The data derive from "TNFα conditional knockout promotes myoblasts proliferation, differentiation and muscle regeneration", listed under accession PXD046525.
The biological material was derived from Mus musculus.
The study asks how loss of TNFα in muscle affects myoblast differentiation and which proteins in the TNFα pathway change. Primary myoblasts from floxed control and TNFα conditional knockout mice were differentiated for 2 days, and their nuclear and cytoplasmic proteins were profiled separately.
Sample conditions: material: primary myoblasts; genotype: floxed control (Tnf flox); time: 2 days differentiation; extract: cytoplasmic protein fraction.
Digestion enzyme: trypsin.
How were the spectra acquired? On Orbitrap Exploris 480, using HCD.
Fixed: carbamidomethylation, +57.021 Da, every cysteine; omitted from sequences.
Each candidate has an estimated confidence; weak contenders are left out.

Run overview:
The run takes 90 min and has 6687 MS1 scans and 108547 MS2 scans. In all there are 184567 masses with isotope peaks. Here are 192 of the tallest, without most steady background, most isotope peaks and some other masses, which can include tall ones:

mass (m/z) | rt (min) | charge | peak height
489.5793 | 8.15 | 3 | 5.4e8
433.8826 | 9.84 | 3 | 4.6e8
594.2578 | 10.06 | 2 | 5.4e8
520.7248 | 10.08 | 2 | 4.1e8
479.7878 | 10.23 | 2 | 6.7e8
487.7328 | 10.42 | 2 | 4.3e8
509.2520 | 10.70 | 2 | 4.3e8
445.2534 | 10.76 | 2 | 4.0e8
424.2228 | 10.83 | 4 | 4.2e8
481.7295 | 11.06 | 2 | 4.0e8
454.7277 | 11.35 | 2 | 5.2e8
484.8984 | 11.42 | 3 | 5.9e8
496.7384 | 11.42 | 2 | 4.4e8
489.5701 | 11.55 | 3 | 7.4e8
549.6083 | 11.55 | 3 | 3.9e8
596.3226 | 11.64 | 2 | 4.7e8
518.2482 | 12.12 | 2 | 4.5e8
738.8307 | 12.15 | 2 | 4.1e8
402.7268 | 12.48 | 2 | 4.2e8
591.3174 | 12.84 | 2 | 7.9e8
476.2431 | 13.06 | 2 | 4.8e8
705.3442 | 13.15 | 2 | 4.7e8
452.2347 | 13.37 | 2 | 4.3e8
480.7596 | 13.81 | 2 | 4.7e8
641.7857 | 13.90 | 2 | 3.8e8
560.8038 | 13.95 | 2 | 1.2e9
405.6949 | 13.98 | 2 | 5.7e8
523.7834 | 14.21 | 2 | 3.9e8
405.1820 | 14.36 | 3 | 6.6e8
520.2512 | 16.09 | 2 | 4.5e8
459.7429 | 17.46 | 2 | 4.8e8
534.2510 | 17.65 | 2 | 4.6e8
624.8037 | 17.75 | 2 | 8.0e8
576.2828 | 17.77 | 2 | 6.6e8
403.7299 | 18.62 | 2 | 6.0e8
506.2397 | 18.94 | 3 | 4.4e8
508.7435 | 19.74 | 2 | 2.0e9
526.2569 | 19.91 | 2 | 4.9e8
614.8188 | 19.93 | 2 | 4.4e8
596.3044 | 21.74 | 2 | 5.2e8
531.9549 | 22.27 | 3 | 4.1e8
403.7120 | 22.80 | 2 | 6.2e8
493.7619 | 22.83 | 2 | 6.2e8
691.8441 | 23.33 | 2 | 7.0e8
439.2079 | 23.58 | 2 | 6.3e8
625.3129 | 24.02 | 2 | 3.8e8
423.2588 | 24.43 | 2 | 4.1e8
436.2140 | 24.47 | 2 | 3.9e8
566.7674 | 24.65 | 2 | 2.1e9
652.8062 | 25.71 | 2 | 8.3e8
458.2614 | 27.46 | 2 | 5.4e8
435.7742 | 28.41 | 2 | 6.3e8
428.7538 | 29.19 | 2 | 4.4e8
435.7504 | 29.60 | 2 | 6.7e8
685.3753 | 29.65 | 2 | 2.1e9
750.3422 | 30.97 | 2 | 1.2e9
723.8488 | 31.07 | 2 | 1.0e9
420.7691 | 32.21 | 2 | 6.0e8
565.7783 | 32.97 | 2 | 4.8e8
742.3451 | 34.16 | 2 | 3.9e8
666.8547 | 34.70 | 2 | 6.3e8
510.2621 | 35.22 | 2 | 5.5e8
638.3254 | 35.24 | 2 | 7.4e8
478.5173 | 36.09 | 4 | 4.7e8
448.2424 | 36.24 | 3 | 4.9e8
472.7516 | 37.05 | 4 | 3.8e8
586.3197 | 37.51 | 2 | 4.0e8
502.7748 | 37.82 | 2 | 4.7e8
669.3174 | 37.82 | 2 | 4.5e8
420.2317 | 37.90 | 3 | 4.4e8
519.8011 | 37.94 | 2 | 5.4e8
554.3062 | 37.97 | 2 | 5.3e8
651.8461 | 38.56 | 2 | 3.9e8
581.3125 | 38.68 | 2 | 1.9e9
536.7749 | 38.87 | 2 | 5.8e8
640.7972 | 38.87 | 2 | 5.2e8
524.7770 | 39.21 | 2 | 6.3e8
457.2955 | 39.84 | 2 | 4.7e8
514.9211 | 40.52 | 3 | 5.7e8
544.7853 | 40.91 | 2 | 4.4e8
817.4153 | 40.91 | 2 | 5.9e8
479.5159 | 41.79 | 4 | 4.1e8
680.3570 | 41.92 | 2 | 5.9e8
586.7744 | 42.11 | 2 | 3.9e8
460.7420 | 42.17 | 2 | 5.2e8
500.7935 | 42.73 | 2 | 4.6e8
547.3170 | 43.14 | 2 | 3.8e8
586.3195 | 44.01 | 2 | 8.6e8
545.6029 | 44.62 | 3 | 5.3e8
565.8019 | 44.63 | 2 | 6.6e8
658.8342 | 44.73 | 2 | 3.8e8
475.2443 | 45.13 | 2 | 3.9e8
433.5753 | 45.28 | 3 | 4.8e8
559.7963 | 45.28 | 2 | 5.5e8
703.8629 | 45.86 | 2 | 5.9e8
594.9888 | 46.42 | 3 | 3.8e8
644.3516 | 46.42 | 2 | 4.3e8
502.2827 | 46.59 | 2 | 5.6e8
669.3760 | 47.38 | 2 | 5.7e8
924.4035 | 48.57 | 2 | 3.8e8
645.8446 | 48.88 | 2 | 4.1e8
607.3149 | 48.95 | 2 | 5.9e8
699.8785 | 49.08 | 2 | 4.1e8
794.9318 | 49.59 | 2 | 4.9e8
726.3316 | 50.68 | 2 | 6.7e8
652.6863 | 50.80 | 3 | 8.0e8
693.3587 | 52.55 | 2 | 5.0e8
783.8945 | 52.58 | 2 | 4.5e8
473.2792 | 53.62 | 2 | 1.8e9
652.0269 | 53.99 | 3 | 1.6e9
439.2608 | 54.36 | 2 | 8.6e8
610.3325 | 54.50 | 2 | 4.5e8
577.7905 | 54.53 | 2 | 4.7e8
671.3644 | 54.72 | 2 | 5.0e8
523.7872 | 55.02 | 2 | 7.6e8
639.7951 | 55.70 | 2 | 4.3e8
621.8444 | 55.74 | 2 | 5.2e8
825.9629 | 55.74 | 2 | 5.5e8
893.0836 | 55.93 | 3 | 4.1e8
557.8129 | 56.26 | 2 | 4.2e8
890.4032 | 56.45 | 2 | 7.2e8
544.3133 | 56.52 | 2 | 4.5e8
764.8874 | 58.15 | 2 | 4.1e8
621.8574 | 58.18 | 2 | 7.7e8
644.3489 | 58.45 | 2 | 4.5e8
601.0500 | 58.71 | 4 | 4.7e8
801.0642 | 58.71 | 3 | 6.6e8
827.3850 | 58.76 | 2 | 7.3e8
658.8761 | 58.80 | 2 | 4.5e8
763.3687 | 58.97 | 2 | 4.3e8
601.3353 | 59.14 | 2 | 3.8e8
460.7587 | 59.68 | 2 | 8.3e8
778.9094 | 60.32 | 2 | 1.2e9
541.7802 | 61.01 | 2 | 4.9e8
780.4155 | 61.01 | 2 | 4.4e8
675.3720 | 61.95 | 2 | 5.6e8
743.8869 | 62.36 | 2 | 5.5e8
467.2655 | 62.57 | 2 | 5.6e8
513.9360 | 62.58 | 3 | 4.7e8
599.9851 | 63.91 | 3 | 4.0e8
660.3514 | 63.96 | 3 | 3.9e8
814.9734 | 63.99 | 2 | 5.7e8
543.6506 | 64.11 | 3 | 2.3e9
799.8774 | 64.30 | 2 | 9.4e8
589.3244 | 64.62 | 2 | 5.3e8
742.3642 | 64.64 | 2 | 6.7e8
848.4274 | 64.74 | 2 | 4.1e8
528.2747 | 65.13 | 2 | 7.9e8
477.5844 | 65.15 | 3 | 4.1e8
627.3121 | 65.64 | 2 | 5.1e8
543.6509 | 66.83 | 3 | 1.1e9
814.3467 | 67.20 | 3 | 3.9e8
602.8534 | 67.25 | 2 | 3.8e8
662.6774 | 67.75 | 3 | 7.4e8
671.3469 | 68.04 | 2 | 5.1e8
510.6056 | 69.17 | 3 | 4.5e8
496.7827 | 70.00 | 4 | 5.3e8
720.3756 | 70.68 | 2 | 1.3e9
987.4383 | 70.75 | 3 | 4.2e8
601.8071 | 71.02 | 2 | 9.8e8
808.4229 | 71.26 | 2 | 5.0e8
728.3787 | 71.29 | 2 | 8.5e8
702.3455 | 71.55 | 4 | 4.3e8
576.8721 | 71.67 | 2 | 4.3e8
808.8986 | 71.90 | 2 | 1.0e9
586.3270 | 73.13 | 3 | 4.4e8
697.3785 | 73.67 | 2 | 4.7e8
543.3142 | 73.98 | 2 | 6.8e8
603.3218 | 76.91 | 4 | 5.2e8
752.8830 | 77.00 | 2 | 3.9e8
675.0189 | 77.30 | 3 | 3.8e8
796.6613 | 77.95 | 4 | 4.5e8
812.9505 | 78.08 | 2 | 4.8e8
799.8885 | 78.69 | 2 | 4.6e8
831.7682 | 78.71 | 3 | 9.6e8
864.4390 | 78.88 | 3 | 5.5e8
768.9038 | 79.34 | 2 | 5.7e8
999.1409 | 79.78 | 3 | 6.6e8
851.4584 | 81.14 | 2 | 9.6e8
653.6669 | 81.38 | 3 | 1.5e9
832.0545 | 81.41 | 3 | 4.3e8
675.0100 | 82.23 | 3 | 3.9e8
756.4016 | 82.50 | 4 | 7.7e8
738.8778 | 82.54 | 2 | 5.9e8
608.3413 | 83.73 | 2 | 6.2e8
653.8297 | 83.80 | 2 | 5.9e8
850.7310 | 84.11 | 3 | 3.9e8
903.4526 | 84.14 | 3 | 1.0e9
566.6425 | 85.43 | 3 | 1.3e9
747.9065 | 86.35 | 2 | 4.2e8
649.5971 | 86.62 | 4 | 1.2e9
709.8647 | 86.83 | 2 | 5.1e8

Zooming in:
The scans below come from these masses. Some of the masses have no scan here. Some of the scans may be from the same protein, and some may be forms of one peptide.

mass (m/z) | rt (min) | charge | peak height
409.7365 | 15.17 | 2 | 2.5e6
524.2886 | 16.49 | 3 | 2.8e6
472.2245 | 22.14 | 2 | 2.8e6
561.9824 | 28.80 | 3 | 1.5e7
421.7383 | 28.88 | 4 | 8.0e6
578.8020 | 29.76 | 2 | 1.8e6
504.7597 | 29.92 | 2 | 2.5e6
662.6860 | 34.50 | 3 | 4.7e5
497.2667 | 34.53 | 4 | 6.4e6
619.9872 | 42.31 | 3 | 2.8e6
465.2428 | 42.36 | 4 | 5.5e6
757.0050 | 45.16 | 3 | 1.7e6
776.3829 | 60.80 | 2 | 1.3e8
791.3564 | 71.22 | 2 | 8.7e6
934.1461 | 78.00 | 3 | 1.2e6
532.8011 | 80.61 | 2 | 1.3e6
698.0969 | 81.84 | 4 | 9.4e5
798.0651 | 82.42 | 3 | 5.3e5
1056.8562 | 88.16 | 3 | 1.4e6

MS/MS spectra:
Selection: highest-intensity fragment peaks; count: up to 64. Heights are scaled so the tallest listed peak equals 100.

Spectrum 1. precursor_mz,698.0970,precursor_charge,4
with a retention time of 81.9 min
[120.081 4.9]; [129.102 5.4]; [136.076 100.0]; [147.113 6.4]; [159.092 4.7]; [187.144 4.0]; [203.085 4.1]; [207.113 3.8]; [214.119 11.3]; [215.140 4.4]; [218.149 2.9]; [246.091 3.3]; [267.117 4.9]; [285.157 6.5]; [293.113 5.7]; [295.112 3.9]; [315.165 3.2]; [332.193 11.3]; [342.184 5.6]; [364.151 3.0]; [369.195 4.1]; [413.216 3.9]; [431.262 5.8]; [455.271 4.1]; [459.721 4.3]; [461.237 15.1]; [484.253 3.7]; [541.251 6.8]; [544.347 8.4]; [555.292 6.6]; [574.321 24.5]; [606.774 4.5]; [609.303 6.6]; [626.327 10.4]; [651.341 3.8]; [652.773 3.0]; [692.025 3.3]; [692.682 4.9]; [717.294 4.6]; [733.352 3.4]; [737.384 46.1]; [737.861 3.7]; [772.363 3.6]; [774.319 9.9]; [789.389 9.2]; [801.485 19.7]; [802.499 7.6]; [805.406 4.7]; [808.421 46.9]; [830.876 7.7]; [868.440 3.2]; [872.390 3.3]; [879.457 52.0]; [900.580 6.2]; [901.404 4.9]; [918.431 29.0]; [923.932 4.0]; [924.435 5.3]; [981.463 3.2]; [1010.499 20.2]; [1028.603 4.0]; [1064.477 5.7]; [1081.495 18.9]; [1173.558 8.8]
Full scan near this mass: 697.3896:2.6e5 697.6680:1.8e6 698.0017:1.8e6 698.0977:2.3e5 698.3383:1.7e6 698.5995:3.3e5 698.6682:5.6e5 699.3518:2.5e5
Candidate: ITNDAREDEMEENLTQVGSILGNLK (probable, 90%)
Assignments: {"129.102": "y(1)-18", "147.113": "y(1)", "187.144": "a(2)", "215.140": "b(2)", "431.262": "y(4)", "544.347": "y(5)", "652.773": "b(11)^2", "717.294": "b(12)^2", "774.319": "b(13)^2", "801.485": "y(8)", "1028.603": "y(10)"}
Likely interfering peptide: VNAQAAAYEYMAAYIENAK, 3+, precursor 697.67. Ions: b(2) 214.119, y(2) 218.149, b(3) 285.157, y(3) 332.193, b(4) 413.216, y(4) 461.237, b(5) 484.253, b(6) 555.292, y(5) 574.321, b(7) 626.327, y(6) 737.384, b(8) 789.389, y(7) 808.421, y(8) 879.457, b(9) 918.431, y(9) 1010.499, b(10) 1081.495, y(10) 1173.558

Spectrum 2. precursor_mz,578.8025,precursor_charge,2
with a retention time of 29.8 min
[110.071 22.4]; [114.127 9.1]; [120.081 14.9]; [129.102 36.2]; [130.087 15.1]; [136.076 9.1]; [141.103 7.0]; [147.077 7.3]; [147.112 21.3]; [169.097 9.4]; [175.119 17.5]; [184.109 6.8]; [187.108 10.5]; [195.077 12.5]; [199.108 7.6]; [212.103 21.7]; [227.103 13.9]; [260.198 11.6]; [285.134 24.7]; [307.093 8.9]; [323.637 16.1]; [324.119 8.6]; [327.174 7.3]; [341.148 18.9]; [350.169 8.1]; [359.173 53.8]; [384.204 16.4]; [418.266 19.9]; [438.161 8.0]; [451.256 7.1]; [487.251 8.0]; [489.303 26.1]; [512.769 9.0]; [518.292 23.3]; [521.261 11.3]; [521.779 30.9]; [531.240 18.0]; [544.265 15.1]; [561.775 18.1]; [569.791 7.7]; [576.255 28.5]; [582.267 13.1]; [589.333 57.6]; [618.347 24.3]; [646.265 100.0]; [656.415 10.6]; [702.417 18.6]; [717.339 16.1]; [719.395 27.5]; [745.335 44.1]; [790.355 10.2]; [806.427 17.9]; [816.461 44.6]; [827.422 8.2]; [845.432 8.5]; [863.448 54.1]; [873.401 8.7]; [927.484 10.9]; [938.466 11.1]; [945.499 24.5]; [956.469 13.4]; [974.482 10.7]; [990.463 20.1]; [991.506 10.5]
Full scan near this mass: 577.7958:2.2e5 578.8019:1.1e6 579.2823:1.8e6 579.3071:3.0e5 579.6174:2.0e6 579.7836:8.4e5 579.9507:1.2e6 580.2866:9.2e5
Candidate: NPENLATLER (secure, 99%)
Assignments: {"175.119": "y(1)", "184.109": "a(2)", "195.077": "b(2)-17", "212.103": "b(2)", "324.119": "b(3)-17", "341.148": "b(3)", "438.161": "b(4)-17", "512.769": "y(9)-18^2", "518.292": "y(4)", "521.779": "y(9)^2", "569.791": "prec-18^2", "589.333": "y(5)", "702.417": "y(6)", "816.461": "y(7)", "927.484": "y(8)-18", "945.499": "y(8)"}

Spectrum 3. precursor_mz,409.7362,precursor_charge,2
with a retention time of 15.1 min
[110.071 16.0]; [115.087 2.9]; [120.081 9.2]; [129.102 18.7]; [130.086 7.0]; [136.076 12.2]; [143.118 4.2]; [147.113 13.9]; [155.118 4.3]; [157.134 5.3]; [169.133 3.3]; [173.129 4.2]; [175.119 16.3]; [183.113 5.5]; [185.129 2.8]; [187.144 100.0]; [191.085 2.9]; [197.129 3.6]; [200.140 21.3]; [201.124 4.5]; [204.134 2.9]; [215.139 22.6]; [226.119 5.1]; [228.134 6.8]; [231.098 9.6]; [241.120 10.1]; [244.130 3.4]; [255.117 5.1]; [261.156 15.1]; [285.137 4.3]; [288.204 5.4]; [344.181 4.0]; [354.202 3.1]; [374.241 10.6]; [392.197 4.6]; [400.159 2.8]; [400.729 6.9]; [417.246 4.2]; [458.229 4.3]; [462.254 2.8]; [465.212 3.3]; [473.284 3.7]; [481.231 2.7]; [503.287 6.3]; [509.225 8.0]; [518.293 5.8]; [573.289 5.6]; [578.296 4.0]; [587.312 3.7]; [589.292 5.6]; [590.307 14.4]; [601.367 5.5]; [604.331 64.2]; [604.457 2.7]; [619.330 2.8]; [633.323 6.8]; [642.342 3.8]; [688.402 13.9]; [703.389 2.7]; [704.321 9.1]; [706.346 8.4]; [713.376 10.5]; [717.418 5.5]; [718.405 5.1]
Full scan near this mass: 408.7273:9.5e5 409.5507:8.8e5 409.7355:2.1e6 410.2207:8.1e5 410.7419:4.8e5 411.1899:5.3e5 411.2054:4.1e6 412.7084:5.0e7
Candidate: TLTELNK (secure, 99%)
Assignments: {"129.102": "y(1)-18", "130.086": "y(1)-17", "147.113": "y(1)", "187.144": "a(2)", "197.129": "b(2)-18", "200.140": "LN-28 internal", "215.139": "b(2)", "228.134": "LN internal", "231.098": "TE internal", "244.130": "y(2)-17", "261.156": "y(2)", "344.181": "LTE internal", "374.241": "y(3)", "400.729": "prec-18^2", "458.229": "TELN internal", "503.287": "y(4)", "604.331": "y(5)", "717.418": "y(6)"}

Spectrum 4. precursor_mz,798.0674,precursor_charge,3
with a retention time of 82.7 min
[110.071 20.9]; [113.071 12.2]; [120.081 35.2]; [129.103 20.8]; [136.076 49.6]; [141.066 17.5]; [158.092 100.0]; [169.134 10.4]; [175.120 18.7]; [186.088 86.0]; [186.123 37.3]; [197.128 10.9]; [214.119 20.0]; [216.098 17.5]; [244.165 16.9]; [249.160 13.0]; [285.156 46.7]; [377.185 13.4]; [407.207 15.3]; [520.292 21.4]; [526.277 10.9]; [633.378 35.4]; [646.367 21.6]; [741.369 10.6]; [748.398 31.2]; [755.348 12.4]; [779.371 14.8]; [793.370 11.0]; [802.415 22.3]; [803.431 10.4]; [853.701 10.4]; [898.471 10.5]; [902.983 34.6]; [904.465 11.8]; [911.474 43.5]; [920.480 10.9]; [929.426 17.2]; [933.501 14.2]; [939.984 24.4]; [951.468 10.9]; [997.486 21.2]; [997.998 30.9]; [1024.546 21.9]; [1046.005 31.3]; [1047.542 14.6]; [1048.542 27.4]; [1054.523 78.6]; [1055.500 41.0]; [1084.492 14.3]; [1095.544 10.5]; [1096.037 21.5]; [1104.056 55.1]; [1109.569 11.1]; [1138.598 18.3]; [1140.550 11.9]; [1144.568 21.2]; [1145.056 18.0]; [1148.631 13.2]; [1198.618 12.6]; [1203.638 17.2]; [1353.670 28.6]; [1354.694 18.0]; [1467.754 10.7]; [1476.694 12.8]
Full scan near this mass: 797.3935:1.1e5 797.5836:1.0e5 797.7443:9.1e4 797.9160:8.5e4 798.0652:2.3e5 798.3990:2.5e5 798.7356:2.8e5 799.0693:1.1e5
Candidate: NAVNDAGFHLNSQLYDIITMR (secure, 99%)
Assignments: {"110.071": "imm(H)", "120.081": "imm(F)", "136.076": "imm(Y)", "158.092": "a(2)", "175.120": "y(1)", "186.088": "b(2)", "186.123": "VN-28 internal", "214.119": "VN internal", "216.098": "SQ internal", "285.156": "b(3)", "407.207": "y(3)", "520.292": "y(4)", "633.378": "y(5)", "741.369": "b(14)^2", "748.398": "y(6)", "802.415": "y(13)^2", "904.465": "y(15)^2", "911.474": "y(7)", "939.984": "y(16)^2", "997.486": "y(17)^2", "1024.546": "y(8)", "1046.005": "y(18)-17^2", "1054.523": "y(18)^2", "1095.544": "y(19)-17^2", "1096.037": "y(19)-17^2 iso1", "1104.056": "y(19)^2", "1353.670": "y(11)"}

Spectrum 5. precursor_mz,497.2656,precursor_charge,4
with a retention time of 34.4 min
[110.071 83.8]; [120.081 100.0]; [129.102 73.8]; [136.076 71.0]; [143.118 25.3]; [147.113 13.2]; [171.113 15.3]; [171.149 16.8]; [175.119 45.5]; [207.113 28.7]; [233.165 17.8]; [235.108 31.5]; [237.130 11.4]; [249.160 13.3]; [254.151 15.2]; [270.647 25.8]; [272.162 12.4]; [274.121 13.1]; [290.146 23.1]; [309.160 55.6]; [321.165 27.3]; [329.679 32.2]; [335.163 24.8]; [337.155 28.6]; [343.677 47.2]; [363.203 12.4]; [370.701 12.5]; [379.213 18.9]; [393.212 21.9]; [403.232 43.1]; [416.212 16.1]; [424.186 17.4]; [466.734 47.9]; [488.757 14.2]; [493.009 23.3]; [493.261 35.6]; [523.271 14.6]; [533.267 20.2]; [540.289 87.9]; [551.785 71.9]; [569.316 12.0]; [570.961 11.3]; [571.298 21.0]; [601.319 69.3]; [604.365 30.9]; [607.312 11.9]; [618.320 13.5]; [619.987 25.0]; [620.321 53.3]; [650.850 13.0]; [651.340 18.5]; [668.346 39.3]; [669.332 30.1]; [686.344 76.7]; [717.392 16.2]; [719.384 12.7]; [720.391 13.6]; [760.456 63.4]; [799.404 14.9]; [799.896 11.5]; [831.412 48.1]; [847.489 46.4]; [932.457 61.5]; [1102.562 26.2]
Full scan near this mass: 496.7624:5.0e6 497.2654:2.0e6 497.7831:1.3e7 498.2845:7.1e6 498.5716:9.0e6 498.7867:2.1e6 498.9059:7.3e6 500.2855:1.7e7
Candidate: KFICHVVGITYQHIDR (secure, 99%)
Assignments: {"110.071": "imm(H)", "120.081": "imm(F)", "136.076": "imm(Y)", "143.118": "GI-28 internal", "171.113": "GI internal", "175.119": "y(1)", "254.151": "GIT-18 internal", "270.647": "y(4)^2", "272.162": "GIT internal", "274.121": "IC internal", "290.146": "y(2)", "335.163": "b(5)-17^2", "343.677": "b(5)^2", "393.212": "b(6)^2", "403.232": "y(3)", "416.212": "y(6)^2", "466.734": "y(7)^2", "493.009": "prec-17^4", "493.261": "prec-17^4 iso1", "523.271": "y(8)^2", "533.267": "y(13)^3", "540.289": "y(4)", "551.785": "y(9)^2", "569.316": "b(10)-18^2", "570.961": "y(14)^3", "571.298": "y(14)^3 iso1", "601.319": "y(10)^2", "619.987": "y(15)^3", "620.321": "y(15)^3 iso1", "650.850": "y(11)^2", "651.340": "b(11)-17^2", "668.346": "y(5)", "686.344": "b(5)", "719.384": "y(12)^2", "799.404": "y(13)^2", "831.412": "y(6)", "932.457": "y(7)", "1102.562": "y(9)"}

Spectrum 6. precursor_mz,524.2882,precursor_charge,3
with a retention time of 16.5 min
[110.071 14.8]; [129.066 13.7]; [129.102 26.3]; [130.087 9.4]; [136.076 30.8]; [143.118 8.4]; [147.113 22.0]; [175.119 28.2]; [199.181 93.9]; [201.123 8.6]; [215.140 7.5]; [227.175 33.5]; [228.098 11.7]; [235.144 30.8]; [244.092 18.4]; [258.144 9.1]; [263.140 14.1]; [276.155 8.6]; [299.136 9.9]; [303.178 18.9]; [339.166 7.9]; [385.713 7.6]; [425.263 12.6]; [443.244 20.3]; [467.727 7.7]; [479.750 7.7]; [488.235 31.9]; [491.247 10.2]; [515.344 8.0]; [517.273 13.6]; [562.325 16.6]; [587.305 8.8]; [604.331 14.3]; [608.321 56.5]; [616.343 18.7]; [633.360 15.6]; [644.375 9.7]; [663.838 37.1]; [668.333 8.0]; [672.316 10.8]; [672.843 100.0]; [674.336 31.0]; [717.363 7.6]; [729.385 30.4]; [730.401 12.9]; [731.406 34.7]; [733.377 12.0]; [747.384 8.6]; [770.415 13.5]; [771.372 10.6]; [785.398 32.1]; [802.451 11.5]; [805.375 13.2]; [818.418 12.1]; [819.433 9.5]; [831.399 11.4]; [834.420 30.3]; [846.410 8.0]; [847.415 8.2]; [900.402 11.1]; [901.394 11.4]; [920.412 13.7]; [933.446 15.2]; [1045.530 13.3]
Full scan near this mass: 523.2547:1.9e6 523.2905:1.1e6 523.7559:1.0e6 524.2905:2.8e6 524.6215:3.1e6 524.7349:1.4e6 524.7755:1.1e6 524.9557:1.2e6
Candidate: LLEGISSTHAHHLR (secure, 99%)
Assignments: {"110.071": "imm(H)", "175.119": "y(1)", "199.181": "a(2)", "201.123": "IS internal", "227.175": "b(2)", "258.144": "GIS internal", "385.713": "y(6)^2", "425.263": "y(3)", "479.750": "y(8)^2", "562.325": "y(4)", "608.321": "y(11)^2", "633.360": "y(5)", "663.838": "y(12)-18^2", "672.843": "y(12)^2", "729.385": "y(13)^2", "770.415": "y(6)", "1045.530": "y(9)"}

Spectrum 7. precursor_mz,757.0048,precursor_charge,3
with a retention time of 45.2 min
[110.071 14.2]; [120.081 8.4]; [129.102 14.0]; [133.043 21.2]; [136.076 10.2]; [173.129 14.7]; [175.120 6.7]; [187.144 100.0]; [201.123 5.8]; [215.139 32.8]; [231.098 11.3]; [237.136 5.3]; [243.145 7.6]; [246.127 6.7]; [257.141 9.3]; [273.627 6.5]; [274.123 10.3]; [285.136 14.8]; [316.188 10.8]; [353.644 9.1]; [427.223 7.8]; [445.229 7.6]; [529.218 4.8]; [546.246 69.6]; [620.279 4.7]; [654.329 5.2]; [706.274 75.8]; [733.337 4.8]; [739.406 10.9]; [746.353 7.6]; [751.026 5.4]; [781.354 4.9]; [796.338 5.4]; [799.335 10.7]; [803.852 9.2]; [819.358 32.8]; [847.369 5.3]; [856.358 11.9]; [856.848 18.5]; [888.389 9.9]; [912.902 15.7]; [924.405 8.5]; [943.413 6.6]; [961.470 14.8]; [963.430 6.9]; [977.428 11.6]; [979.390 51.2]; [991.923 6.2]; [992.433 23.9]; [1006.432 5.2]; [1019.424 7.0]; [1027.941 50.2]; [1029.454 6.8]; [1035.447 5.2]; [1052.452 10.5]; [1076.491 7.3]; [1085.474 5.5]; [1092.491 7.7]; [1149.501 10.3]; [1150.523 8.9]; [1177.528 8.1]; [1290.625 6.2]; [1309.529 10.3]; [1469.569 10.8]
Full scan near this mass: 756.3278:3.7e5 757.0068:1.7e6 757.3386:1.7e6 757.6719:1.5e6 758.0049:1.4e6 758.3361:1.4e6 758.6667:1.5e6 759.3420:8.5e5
Candidate: TLTELNKCCGLCICPCNR (secure, 99%)
Assignments: {"133.043": "imm(C(cam))", "175.120": "y(1)", "187.144": "a(2)", "215.139": "b(2)", "231.098": "TE internal", "243.145": "NK internal", "246.127": "LC-28 internal", "273.627": "y(4)^2", "274.123": "LC internal", "316.188": "b(3)", "353.644": "y(5)^2", "427.223": "b(4)-18", "445.229": "b(4)", "529.218": "y(4)-17", "546.246": "y(4)", "706.274": "y(5)", "799.335": "y(12)^2", "819.358": "y(6)", "856.358": "y(13)^2", "912.902": "y(14)^2", "977.428": "y(15)^2", "979.390": "y(7)", "1019.424": "y(16)-17^2", "1027.941": "y(16)^2", "1092.491": "y(8)", "1149.501": "y(9)", "1177.528": "b(10)", "1290.625": "b(11)", "1309.529": "y(10)", "1469.569": "y(11)"}

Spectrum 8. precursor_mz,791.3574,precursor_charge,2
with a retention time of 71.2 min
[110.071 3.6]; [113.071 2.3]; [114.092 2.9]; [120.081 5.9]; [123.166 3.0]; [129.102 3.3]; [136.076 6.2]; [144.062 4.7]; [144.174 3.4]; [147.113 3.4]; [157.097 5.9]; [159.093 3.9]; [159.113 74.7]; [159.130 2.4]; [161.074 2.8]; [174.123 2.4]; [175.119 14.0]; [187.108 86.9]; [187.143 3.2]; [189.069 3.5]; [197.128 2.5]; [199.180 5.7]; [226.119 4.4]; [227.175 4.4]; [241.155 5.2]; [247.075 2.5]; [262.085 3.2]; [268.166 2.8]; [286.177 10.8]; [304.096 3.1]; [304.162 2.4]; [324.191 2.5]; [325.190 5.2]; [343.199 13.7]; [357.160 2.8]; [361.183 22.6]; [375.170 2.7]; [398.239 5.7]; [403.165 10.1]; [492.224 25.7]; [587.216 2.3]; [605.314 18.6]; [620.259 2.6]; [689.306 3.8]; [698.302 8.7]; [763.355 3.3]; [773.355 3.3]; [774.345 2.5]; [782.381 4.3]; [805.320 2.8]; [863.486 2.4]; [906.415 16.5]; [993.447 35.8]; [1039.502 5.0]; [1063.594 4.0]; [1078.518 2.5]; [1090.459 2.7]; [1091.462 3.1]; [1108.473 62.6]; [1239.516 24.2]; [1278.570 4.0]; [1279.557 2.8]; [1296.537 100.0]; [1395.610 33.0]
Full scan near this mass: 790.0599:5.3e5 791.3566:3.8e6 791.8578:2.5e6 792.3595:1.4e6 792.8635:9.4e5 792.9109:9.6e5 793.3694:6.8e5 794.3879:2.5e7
Candidate: SVVGMDSDWLMGER (secure, 99%)
Assignments: {"129.102": "VG-28 internal", "157.097": "VG internal", "159.093": "imm(W)", "159.113": "a(2)", "161.074": "GM-28 internal", "175.119": "y(1)", "187.108": "b(2)", "189.069": "GM internal", "247.075": "MD internal", "268.166": "b(3)-18", "286.177": "b(3)", "304.096": "GMD internal", "304.162": "y(2)", "325.190": "b(4)-18", "343.199": "b(4)", "361.183": "y(3)", "403.165": "VGMD internal", "492.224": "y(4)", "605.314": "y(5)", "620.259": "y(10)^2", "689.306": "y(12)-18^2", "698.302": "y(12)^2", "906.415": "y(7)", "993.447": "y(8)", "1090.459": "y(9)-18", "1091.462": "y(9)-18 iso1", "1108.473": "y(9)", "1239.516": "y(10)", "1296.537": "y(11)", "1395.610": "y(12)"}

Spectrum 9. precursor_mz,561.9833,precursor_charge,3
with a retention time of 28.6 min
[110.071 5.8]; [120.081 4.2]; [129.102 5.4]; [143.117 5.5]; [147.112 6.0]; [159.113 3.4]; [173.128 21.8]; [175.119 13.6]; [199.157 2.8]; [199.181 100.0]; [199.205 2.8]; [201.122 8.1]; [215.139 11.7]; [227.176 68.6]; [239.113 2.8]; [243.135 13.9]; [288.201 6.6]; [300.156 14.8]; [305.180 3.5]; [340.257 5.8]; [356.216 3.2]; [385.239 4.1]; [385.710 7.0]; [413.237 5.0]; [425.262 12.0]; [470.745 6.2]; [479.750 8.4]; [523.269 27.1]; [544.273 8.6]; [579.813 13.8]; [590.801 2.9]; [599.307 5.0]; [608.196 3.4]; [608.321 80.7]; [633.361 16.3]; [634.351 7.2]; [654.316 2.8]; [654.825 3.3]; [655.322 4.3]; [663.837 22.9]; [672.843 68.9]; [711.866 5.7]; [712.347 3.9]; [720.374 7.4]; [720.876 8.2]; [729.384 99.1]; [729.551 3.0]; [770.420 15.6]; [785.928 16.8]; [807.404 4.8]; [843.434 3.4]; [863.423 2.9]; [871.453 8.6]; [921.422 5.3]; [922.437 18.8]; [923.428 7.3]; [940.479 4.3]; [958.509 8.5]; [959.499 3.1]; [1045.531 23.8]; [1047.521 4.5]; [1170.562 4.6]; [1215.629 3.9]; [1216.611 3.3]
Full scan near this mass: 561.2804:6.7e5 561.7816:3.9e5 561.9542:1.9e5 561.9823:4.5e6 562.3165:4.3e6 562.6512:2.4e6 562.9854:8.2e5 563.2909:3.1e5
Compared with scan 6, the neutral mass is about 113.09 Da heavier. The peaks in common include that scan's y(5), y(6), y(6)^2, y(8)^2, y(9), y(11)^2, y(12)^2 and y(13)^2.
Candidate: LLLEGISSTHAHHLR (secure, 99%)
Assignments: {"110.071": "imm(H)", "173.128": "IS-28 internal", "175.119": "y(1)", "199.181": "a(2)", "201.122": "IS internal", "215.139": "LE-28 internal", "227.176": "b(2)", "239.113": "TH internal", "243.135": "LE internal", "288.201": "y(2)", "300.156": "LEG internal", "340.257": "b(3)", "356.216": "LLE internal", "385.710": "y(6)^2", "413.237": "LLEG internal", "425.262": "y(3)", "470.745": "y(8)-18^2", "479.750": "y(8)^2", "523.269": "y(9)^2", "579.813": "y(10)^2", "599.307": "y(11)-18^2", "608.321": "y(11)^2", "633.361": "y(5)", "663.837": "y(12)-18^2", "672.843": "y(12)^2", "720.374": "y(13)-18^2", "720.876": "y(13)-17^2", "729.384": "y(13)^2", "770.420": "y(6)", "785.928": "y(14)^2", "871.453": "y(7)", "940.479": "y(8)-18", "958.509": "y(8)", "1045.531": "y(9)", "1215.629": "y(11)"}

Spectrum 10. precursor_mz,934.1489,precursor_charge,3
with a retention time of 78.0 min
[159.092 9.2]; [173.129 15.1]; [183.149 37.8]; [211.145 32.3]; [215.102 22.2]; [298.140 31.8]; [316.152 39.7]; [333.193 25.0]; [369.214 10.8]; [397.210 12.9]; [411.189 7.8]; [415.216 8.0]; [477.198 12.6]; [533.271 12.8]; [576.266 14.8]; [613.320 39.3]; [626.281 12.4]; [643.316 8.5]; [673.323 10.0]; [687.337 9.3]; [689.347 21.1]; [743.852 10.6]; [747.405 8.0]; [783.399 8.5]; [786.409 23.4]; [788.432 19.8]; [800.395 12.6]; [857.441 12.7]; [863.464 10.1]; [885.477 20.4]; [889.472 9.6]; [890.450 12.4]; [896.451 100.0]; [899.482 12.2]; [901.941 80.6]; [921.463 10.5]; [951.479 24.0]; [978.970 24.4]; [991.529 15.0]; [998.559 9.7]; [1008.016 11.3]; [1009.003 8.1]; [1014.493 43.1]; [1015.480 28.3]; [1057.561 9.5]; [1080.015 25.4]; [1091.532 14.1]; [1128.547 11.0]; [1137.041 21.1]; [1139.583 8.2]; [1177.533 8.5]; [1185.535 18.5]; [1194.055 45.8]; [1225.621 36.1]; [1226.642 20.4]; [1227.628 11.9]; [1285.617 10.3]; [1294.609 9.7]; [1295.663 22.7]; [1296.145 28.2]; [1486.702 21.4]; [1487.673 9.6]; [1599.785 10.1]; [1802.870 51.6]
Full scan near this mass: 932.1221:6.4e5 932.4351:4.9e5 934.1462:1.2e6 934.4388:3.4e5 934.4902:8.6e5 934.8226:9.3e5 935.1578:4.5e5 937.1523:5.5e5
Candidate: LPPSEYVIVPSTYEPHQEGEFILR (probable, 90%)
Assignments: {"183.149": "a(2)", "211.145": "b(2)", "411.189": "PPSE internal", "477.198": "PSEY internal", "576.266": "PSEYV internal", "613.320": "y(10)^2", "673.323": "PPSEYV internal", "687.337": "b(6)", "689.347": "PSEYVI internal", "786.409": "b(7)", "863.464": "y(7)", "896.451": "b(16)-18^2", "899.482": "b(8)", "901.941": "y(15)^2", "951.479": "y(16)^2", "991.529": "y(8)", "998.559": "b(9)", "1008.016": "y(17)^2", "1057.561": "y(18)^2", "1225.621": "y(10)", "1295.663": "y(22)^2", "1802.870": "y(15)"}
Likely interfering peptide: VDTVNNMADELINSGHSDAATIAEWK, 3+, precursor 934.44. Ions: b(2) 215.102, b(3) 316.152, y(2) 333.193, y(4) 533.271, y(6) 747.405, y(10) 1091.532, y(12) 1285.617, y(14) 1486.702, y(15) 1599.785

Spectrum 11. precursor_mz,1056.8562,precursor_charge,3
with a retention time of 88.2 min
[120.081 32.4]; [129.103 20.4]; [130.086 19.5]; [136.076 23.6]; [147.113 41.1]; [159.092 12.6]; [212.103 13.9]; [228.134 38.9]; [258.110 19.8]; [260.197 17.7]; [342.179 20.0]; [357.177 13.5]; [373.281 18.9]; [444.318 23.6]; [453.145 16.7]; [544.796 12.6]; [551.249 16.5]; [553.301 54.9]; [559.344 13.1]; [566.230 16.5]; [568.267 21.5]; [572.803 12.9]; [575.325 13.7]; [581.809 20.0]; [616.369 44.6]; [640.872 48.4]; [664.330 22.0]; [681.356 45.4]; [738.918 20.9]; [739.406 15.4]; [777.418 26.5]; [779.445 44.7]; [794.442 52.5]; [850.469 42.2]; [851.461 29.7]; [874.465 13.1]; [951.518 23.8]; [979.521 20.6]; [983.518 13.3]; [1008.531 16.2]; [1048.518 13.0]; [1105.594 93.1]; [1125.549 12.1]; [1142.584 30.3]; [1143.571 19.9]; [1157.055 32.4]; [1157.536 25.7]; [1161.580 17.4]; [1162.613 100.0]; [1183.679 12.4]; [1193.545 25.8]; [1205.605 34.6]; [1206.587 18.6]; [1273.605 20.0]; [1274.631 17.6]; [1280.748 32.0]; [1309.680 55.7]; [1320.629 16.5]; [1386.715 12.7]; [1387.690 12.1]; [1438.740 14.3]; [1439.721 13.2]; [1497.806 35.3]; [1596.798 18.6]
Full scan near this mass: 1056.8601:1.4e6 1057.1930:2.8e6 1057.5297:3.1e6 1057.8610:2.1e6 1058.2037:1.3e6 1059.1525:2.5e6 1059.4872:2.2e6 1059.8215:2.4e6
Candidate: INNPELLGQYMIDAGTEFGPGTAYGN[Deamidated]ALIK (secure, 99%)
Assignments: {"120.081": "imm(F)", "129.103": "y(1)-18", "130.086": "y(1)-17", "136.076": "imm(Y)", "147.113": "y(1)", "212.103": "NP internal", "228.134": "b(2)", "260.197": "y(2)", "342.179": "b(3)", "357.177": "IDAG internal", "373.281": "y(3)", "444.318": "y(4)", "551.249": "b(5)-17", "553.301": "y(11)^2", "559.344": "y(5)", "568.267": "b(5)", "572.803": "y(12)-18^2", "581.809": "y(12)^2", "616.369": "y(6)", "664.330": "b(6)-17", "681.356": "b(6)", "777.418": "b(7)-17", "794.442": "b(7)", "850.469": "y(8)", "851.461": "b(8)", "951.518": "y(9)", "979.521": "b(9)", "1008.531": "y(10)", "1105.594": "y(11)", "1125.549": "b(10)-17", "1142.584": "b(10)", "1162.613": "y(12)", "1309.680": "y(13)", "1386.715": "b(12)", "1438.740": "y(14)", "1596.798": "y(16)"}

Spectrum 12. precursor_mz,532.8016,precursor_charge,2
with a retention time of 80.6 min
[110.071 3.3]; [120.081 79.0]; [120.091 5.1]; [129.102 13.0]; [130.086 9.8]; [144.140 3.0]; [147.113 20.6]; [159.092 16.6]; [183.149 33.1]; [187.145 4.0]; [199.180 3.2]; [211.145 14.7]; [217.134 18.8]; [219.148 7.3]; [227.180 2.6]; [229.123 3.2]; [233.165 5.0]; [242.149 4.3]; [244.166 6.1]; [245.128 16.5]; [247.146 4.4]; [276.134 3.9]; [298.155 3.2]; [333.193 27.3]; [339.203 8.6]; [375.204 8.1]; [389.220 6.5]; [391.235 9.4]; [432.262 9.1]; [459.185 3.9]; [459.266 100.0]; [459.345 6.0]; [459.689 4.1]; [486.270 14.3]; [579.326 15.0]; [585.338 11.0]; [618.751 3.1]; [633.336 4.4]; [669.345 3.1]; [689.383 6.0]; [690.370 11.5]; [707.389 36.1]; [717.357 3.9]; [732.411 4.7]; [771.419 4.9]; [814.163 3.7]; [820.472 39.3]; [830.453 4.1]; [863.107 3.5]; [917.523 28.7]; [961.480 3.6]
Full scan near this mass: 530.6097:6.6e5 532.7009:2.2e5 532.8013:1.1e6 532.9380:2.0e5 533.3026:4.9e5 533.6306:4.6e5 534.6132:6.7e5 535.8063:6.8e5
Candidate: FPIQFVWK (secure, 99%)
Assignments: {"120.081": "imm(F)", "129.102": "y(1)-18", "130.086": "y(1)-17", "147.113": "y(1)", "159.092": "imm(W)", "183.149": "PI-28 internal", "211.145": "PI internal", "217.134": "a(2)", "219.148": "FV-28 internal", "242.149": "IQ internal", "245.128": "b(2)", "247.146": "FV internal", "276.134": "QF internal", "333.193": "y(2)", "339.203": "PIQ internal", "375.204": "QFV internal", "389.220": "IQF internal", "432.262": "y(3)", "459.266": "y(7)^2", "486.270": "b(4)", "579.326": "y(4)", "585.338": "PIQFV internal", "633.336": "b(5)", "707.389": "y(5)", "732.411": "b(6)", "771.419": "PIQFVW internal", "820.472": "y(6)", "917.523": "y(7)"}

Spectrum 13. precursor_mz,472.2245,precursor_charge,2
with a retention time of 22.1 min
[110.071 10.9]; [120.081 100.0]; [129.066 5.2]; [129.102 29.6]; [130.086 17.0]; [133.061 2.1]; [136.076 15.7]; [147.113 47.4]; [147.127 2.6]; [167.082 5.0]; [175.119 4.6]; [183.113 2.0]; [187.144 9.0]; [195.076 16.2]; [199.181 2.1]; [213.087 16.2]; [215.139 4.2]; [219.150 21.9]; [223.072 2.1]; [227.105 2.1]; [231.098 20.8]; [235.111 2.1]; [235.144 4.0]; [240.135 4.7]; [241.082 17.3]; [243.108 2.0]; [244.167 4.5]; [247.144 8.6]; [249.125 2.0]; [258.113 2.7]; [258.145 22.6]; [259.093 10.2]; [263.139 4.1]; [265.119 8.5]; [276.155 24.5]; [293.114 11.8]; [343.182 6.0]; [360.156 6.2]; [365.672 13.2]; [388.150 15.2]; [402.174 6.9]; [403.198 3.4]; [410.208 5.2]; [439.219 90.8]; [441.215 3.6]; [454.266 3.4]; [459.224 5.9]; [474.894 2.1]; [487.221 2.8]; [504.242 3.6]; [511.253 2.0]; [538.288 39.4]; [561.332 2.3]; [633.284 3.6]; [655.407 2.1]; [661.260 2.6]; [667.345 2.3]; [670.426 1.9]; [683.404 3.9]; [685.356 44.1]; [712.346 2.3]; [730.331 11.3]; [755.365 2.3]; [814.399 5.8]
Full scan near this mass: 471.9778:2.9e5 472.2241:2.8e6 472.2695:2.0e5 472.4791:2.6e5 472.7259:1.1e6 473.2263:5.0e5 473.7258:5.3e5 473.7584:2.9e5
Candidate: EEFVYEK (secure, 99%)
Assignments: {"120.081": "imm(F)", "129.102": "y(1)-18", "130.086": "y(1)-17", "136.076": "imm(Y)", "147.113": "y(1)", "219.150": "FV-28 internal", "231.098": "a(2)", "235.144": "VY-28 internal", "241.082": "b(2)-18", "247.144": "FV internal", "258.145": "y(2)-18", "259.093": "b(2)", "263.139": "VY internal", "265.119": "YE-28 internal", "276.155": "y(2)", "293.114": "YE internal", "343.182": "y(5)^2", "388.150": "b(3)-18", "410.208": "FVY internal", "439.219": "y(3)", "487.221": "b(4)-18", "538.288": "y(4)", "667.345": "y(5)-18", "685.356": "y(5)", "814.399": "y(6)"}

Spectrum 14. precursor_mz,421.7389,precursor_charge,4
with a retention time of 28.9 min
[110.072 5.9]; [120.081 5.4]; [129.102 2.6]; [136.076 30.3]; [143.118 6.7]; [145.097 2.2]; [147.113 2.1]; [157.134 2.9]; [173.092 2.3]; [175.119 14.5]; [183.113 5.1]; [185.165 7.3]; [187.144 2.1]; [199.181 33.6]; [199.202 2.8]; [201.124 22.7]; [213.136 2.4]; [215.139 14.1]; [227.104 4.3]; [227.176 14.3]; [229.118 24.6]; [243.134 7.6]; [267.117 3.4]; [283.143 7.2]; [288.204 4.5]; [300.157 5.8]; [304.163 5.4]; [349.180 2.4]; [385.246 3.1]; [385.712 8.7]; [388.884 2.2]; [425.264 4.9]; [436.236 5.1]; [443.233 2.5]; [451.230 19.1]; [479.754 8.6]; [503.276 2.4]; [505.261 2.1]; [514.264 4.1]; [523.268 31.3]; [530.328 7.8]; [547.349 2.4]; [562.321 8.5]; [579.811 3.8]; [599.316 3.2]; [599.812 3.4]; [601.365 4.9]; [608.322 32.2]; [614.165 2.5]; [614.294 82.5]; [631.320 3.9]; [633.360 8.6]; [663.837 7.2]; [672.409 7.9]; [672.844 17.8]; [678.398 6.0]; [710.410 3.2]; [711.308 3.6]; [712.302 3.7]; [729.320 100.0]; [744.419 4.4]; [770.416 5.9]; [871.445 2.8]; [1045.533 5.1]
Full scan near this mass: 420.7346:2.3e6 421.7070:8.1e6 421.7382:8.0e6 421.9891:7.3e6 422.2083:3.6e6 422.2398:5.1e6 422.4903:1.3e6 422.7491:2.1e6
Same neutral mass as scan 9, at another charge and at about the same time. Recurring here: scan 9's y(6), y(6)^2, y(8)^2, y(9), y(9)^2, y(10)^2, y(11)^2 and y(12)^2.
Candidate: LLLEGISSTHAHHLR (secure, 99%)
Assignments: {"110.072": "imm(H)", "175.119": "y(1)", "199.181": "a(2)", "213.136": "y(3)^2", "227.176": "b(2)", "288.204": "y(2)", "300.157": "LEG internal", "349.180": "y(9)^3", "385.712": "y(6)^2", "425.264": "y(3)", "436.236": "y(7)^2", "479.754": "y(8)^2", "514.264": "y(9)-18^2", "523.268": "y(9)^2", "562.321": "y(4)", "579.811": "y(10)^2", "599.316": "y(11)-18^2", "599.812": "y(11)-17^2", "608.322": "y(11)^2", "633.360": "y(5)", "663.837": "y(12)-18^2", "672.844": "y(12)^2", "770.416": "y(6)", "1045.533": "y(9)"}

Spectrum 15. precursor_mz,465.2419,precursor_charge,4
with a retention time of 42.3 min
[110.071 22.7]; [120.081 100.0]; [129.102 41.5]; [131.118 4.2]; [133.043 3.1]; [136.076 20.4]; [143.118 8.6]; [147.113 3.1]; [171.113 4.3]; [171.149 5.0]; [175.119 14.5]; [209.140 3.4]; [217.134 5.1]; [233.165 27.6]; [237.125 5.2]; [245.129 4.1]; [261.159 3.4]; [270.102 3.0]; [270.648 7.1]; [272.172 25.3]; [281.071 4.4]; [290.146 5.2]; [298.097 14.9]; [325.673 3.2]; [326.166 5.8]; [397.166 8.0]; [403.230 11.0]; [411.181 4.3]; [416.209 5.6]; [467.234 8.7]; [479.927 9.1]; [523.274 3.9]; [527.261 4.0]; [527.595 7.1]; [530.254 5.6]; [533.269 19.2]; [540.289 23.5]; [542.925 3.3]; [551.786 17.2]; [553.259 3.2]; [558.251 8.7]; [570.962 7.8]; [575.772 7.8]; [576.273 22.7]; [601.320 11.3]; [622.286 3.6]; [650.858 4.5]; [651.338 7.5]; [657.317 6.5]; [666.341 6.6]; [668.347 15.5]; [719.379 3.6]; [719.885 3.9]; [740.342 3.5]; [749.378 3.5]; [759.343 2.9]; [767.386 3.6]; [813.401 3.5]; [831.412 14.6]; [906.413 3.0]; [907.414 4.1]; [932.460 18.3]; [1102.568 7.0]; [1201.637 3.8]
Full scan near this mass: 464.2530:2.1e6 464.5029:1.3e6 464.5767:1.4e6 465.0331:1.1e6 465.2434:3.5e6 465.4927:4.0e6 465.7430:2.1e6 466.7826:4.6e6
Compared with scan 5, this peptide measures about 128.09 Da lighter. The peaks in common include that scan's y(8)^2, y(9), y(9)^2, y(10)^2, y(11)^2, y(12)^2, y(13)^3 and y(14)^3. Shifted by that mass: that scan's b(5) to 558.251 (b(4) here).
Candidate: FICHVVGITYQHIDR (secure, 99%)
Assignments: {"110.071": "imm(H)", "120.081": "imm(F)", "133.043": "imm(C(cam))", "136.076": "imm(Y)", "143.118": "GI-28 internal", "171.113": "GI internal", "175.119": "y(1)", "233.165": "a(2)", "261.159": "b(2)", "270.102": "CH-28 internal", "270.648": "y(4)^2", "290.146": "y(2)", "298.097": "CH internal", "325.673": "y(5)-18^2", "326.166": "y(5)-17^2", "397.166": "CHV internal", "403.230": "y(3)", "411.181": "ICH internal", "416.209": "y(6)^2", "479.927": "y(12)^3", "523.274": "y(8)^2", "530.254": "a(4)", "533.269": "y(13)^3", "540.289": "y(4)", "551.786": "y(9)^2", "558.251": "b(4)", "570.962": "y(14)^3", "601.320": "y(10)^2", "650.858": "y(11)^2", "657.317": "b(5)", "668.347": "y(5)", "719.379": "y(12)^2", "719.885": "y(12)^2 iso1", "813.401": "b(7)", "831.412": "y(6)", "932.460": "y(7)", "1102.568": "y(9)", "1201.637": "y(10)"}

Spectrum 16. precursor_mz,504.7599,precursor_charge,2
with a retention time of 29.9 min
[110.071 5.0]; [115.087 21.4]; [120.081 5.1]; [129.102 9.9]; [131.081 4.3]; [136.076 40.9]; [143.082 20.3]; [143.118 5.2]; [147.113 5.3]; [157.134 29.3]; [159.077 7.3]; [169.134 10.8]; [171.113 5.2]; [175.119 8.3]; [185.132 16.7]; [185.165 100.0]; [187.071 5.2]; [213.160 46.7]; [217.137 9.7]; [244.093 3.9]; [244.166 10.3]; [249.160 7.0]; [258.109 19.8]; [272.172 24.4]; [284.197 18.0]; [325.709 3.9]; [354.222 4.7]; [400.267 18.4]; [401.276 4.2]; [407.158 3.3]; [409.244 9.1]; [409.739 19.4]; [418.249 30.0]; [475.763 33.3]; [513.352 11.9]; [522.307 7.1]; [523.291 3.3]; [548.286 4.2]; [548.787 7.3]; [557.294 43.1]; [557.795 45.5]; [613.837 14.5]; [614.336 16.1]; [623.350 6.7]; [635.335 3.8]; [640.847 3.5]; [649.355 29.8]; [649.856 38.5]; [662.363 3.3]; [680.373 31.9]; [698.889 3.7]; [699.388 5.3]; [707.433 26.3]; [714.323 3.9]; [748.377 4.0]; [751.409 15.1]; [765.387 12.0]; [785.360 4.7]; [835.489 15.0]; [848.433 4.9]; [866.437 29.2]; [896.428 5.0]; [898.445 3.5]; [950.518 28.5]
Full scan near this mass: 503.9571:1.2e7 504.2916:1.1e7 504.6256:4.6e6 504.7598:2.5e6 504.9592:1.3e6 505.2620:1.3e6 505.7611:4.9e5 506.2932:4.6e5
Candidate: AADAGTFLSR (secure, 99%)
Assignments: {"115.087": "a(2)", "120.081": "imm(F)", "143.082": "b(2)", "175.119": "y(1)", "258.109": "b(3)", "522.307": "y(4)", "623.350": "y(5)", "662.363": "y(6)-18", "680.373": "y(6)", "751.409": "y(7)", "848.433": "y(8)-18", "866.437": "y(8)"}

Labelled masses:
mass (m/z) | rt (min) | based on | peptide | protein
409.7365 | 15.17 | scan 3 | TLTELNK | Snap23
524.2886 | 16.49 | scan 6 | LLEGISSTHAHHLR | Sh3glb1
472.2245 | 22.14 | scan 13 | EEFVYEK | Sh3glb1
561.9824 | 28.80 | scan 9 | LLLEGISSTHAHHLR | Sh3glb1
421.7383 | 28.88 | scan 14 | LLLEGISSTHAHHLR | Sh3glb1
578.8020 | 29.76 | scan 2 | NPENLATLER | Eif3k
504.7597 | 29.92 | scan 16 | AADAGTFLSR | Sh3glb1
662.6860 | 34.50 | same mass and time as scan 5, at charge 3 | KFICHVVGITYQHIDR | Eif3k
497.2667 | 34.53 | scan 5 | KFICHVVGITYQHIDR | Eif3k
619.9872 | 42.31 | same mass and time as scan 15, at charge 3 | FICHVVGITYQHIDR | Eif3k
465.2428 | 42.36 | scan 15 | FICHVVGITYQHIDR | Eif3k
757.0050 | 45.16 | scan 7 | TLTELNKCCGLCICPCNR | Snap23
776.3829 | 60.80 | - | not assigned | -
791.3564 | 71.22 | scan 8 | SVVGMDSDWLMGER | Sh3glb1
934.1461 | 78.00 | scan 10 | LPPSEYVIVPSTYEPHQEGEFILR | Capn3
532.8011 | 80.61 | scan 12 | FPIQFVWK | Capn3
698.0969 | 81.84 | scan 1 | ITNDAREDEMEENLTQVGSILGNLK | Snap23
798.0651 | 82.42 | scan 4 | NAVNDAGFHLNSQLYDIITMR | Capn3
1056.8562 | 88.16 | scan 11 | INNPELLGQYMIDAGTEFGPGTAYGN[Deamidated]ALIK | Sh3glb1

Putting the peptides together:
- Scans 1, 3 and 7: 3 peptides of Synaptosomal-associated protein 23 (Snap23, O09044). These scans cover residues 72-89 and 142-166 of its 210 residues.
- Scans 2, 5 and 15: 3 peptides of Eukaryotic translation initiation factor 3 subunit K (Eif3k, Q9DBZ5). These scans cover residues 22-31 and 140-155 of its 218 residues.
- Scans 4, 10 and 12: 3 peptides of Calpain-3 (Capn3, Q64691). These scans cover residues 93-100, 549-572 and 749-769 of its 821 residues.
- Scans 6, 8, 9, 11, 13, 14 and 16: 6 peptides of Endophilin-B1 (Sh3glb1, Q9JK48). These scans cover residues 12-21, 76-82, 91-120, 211-225 and 336-349 of its 365 residues.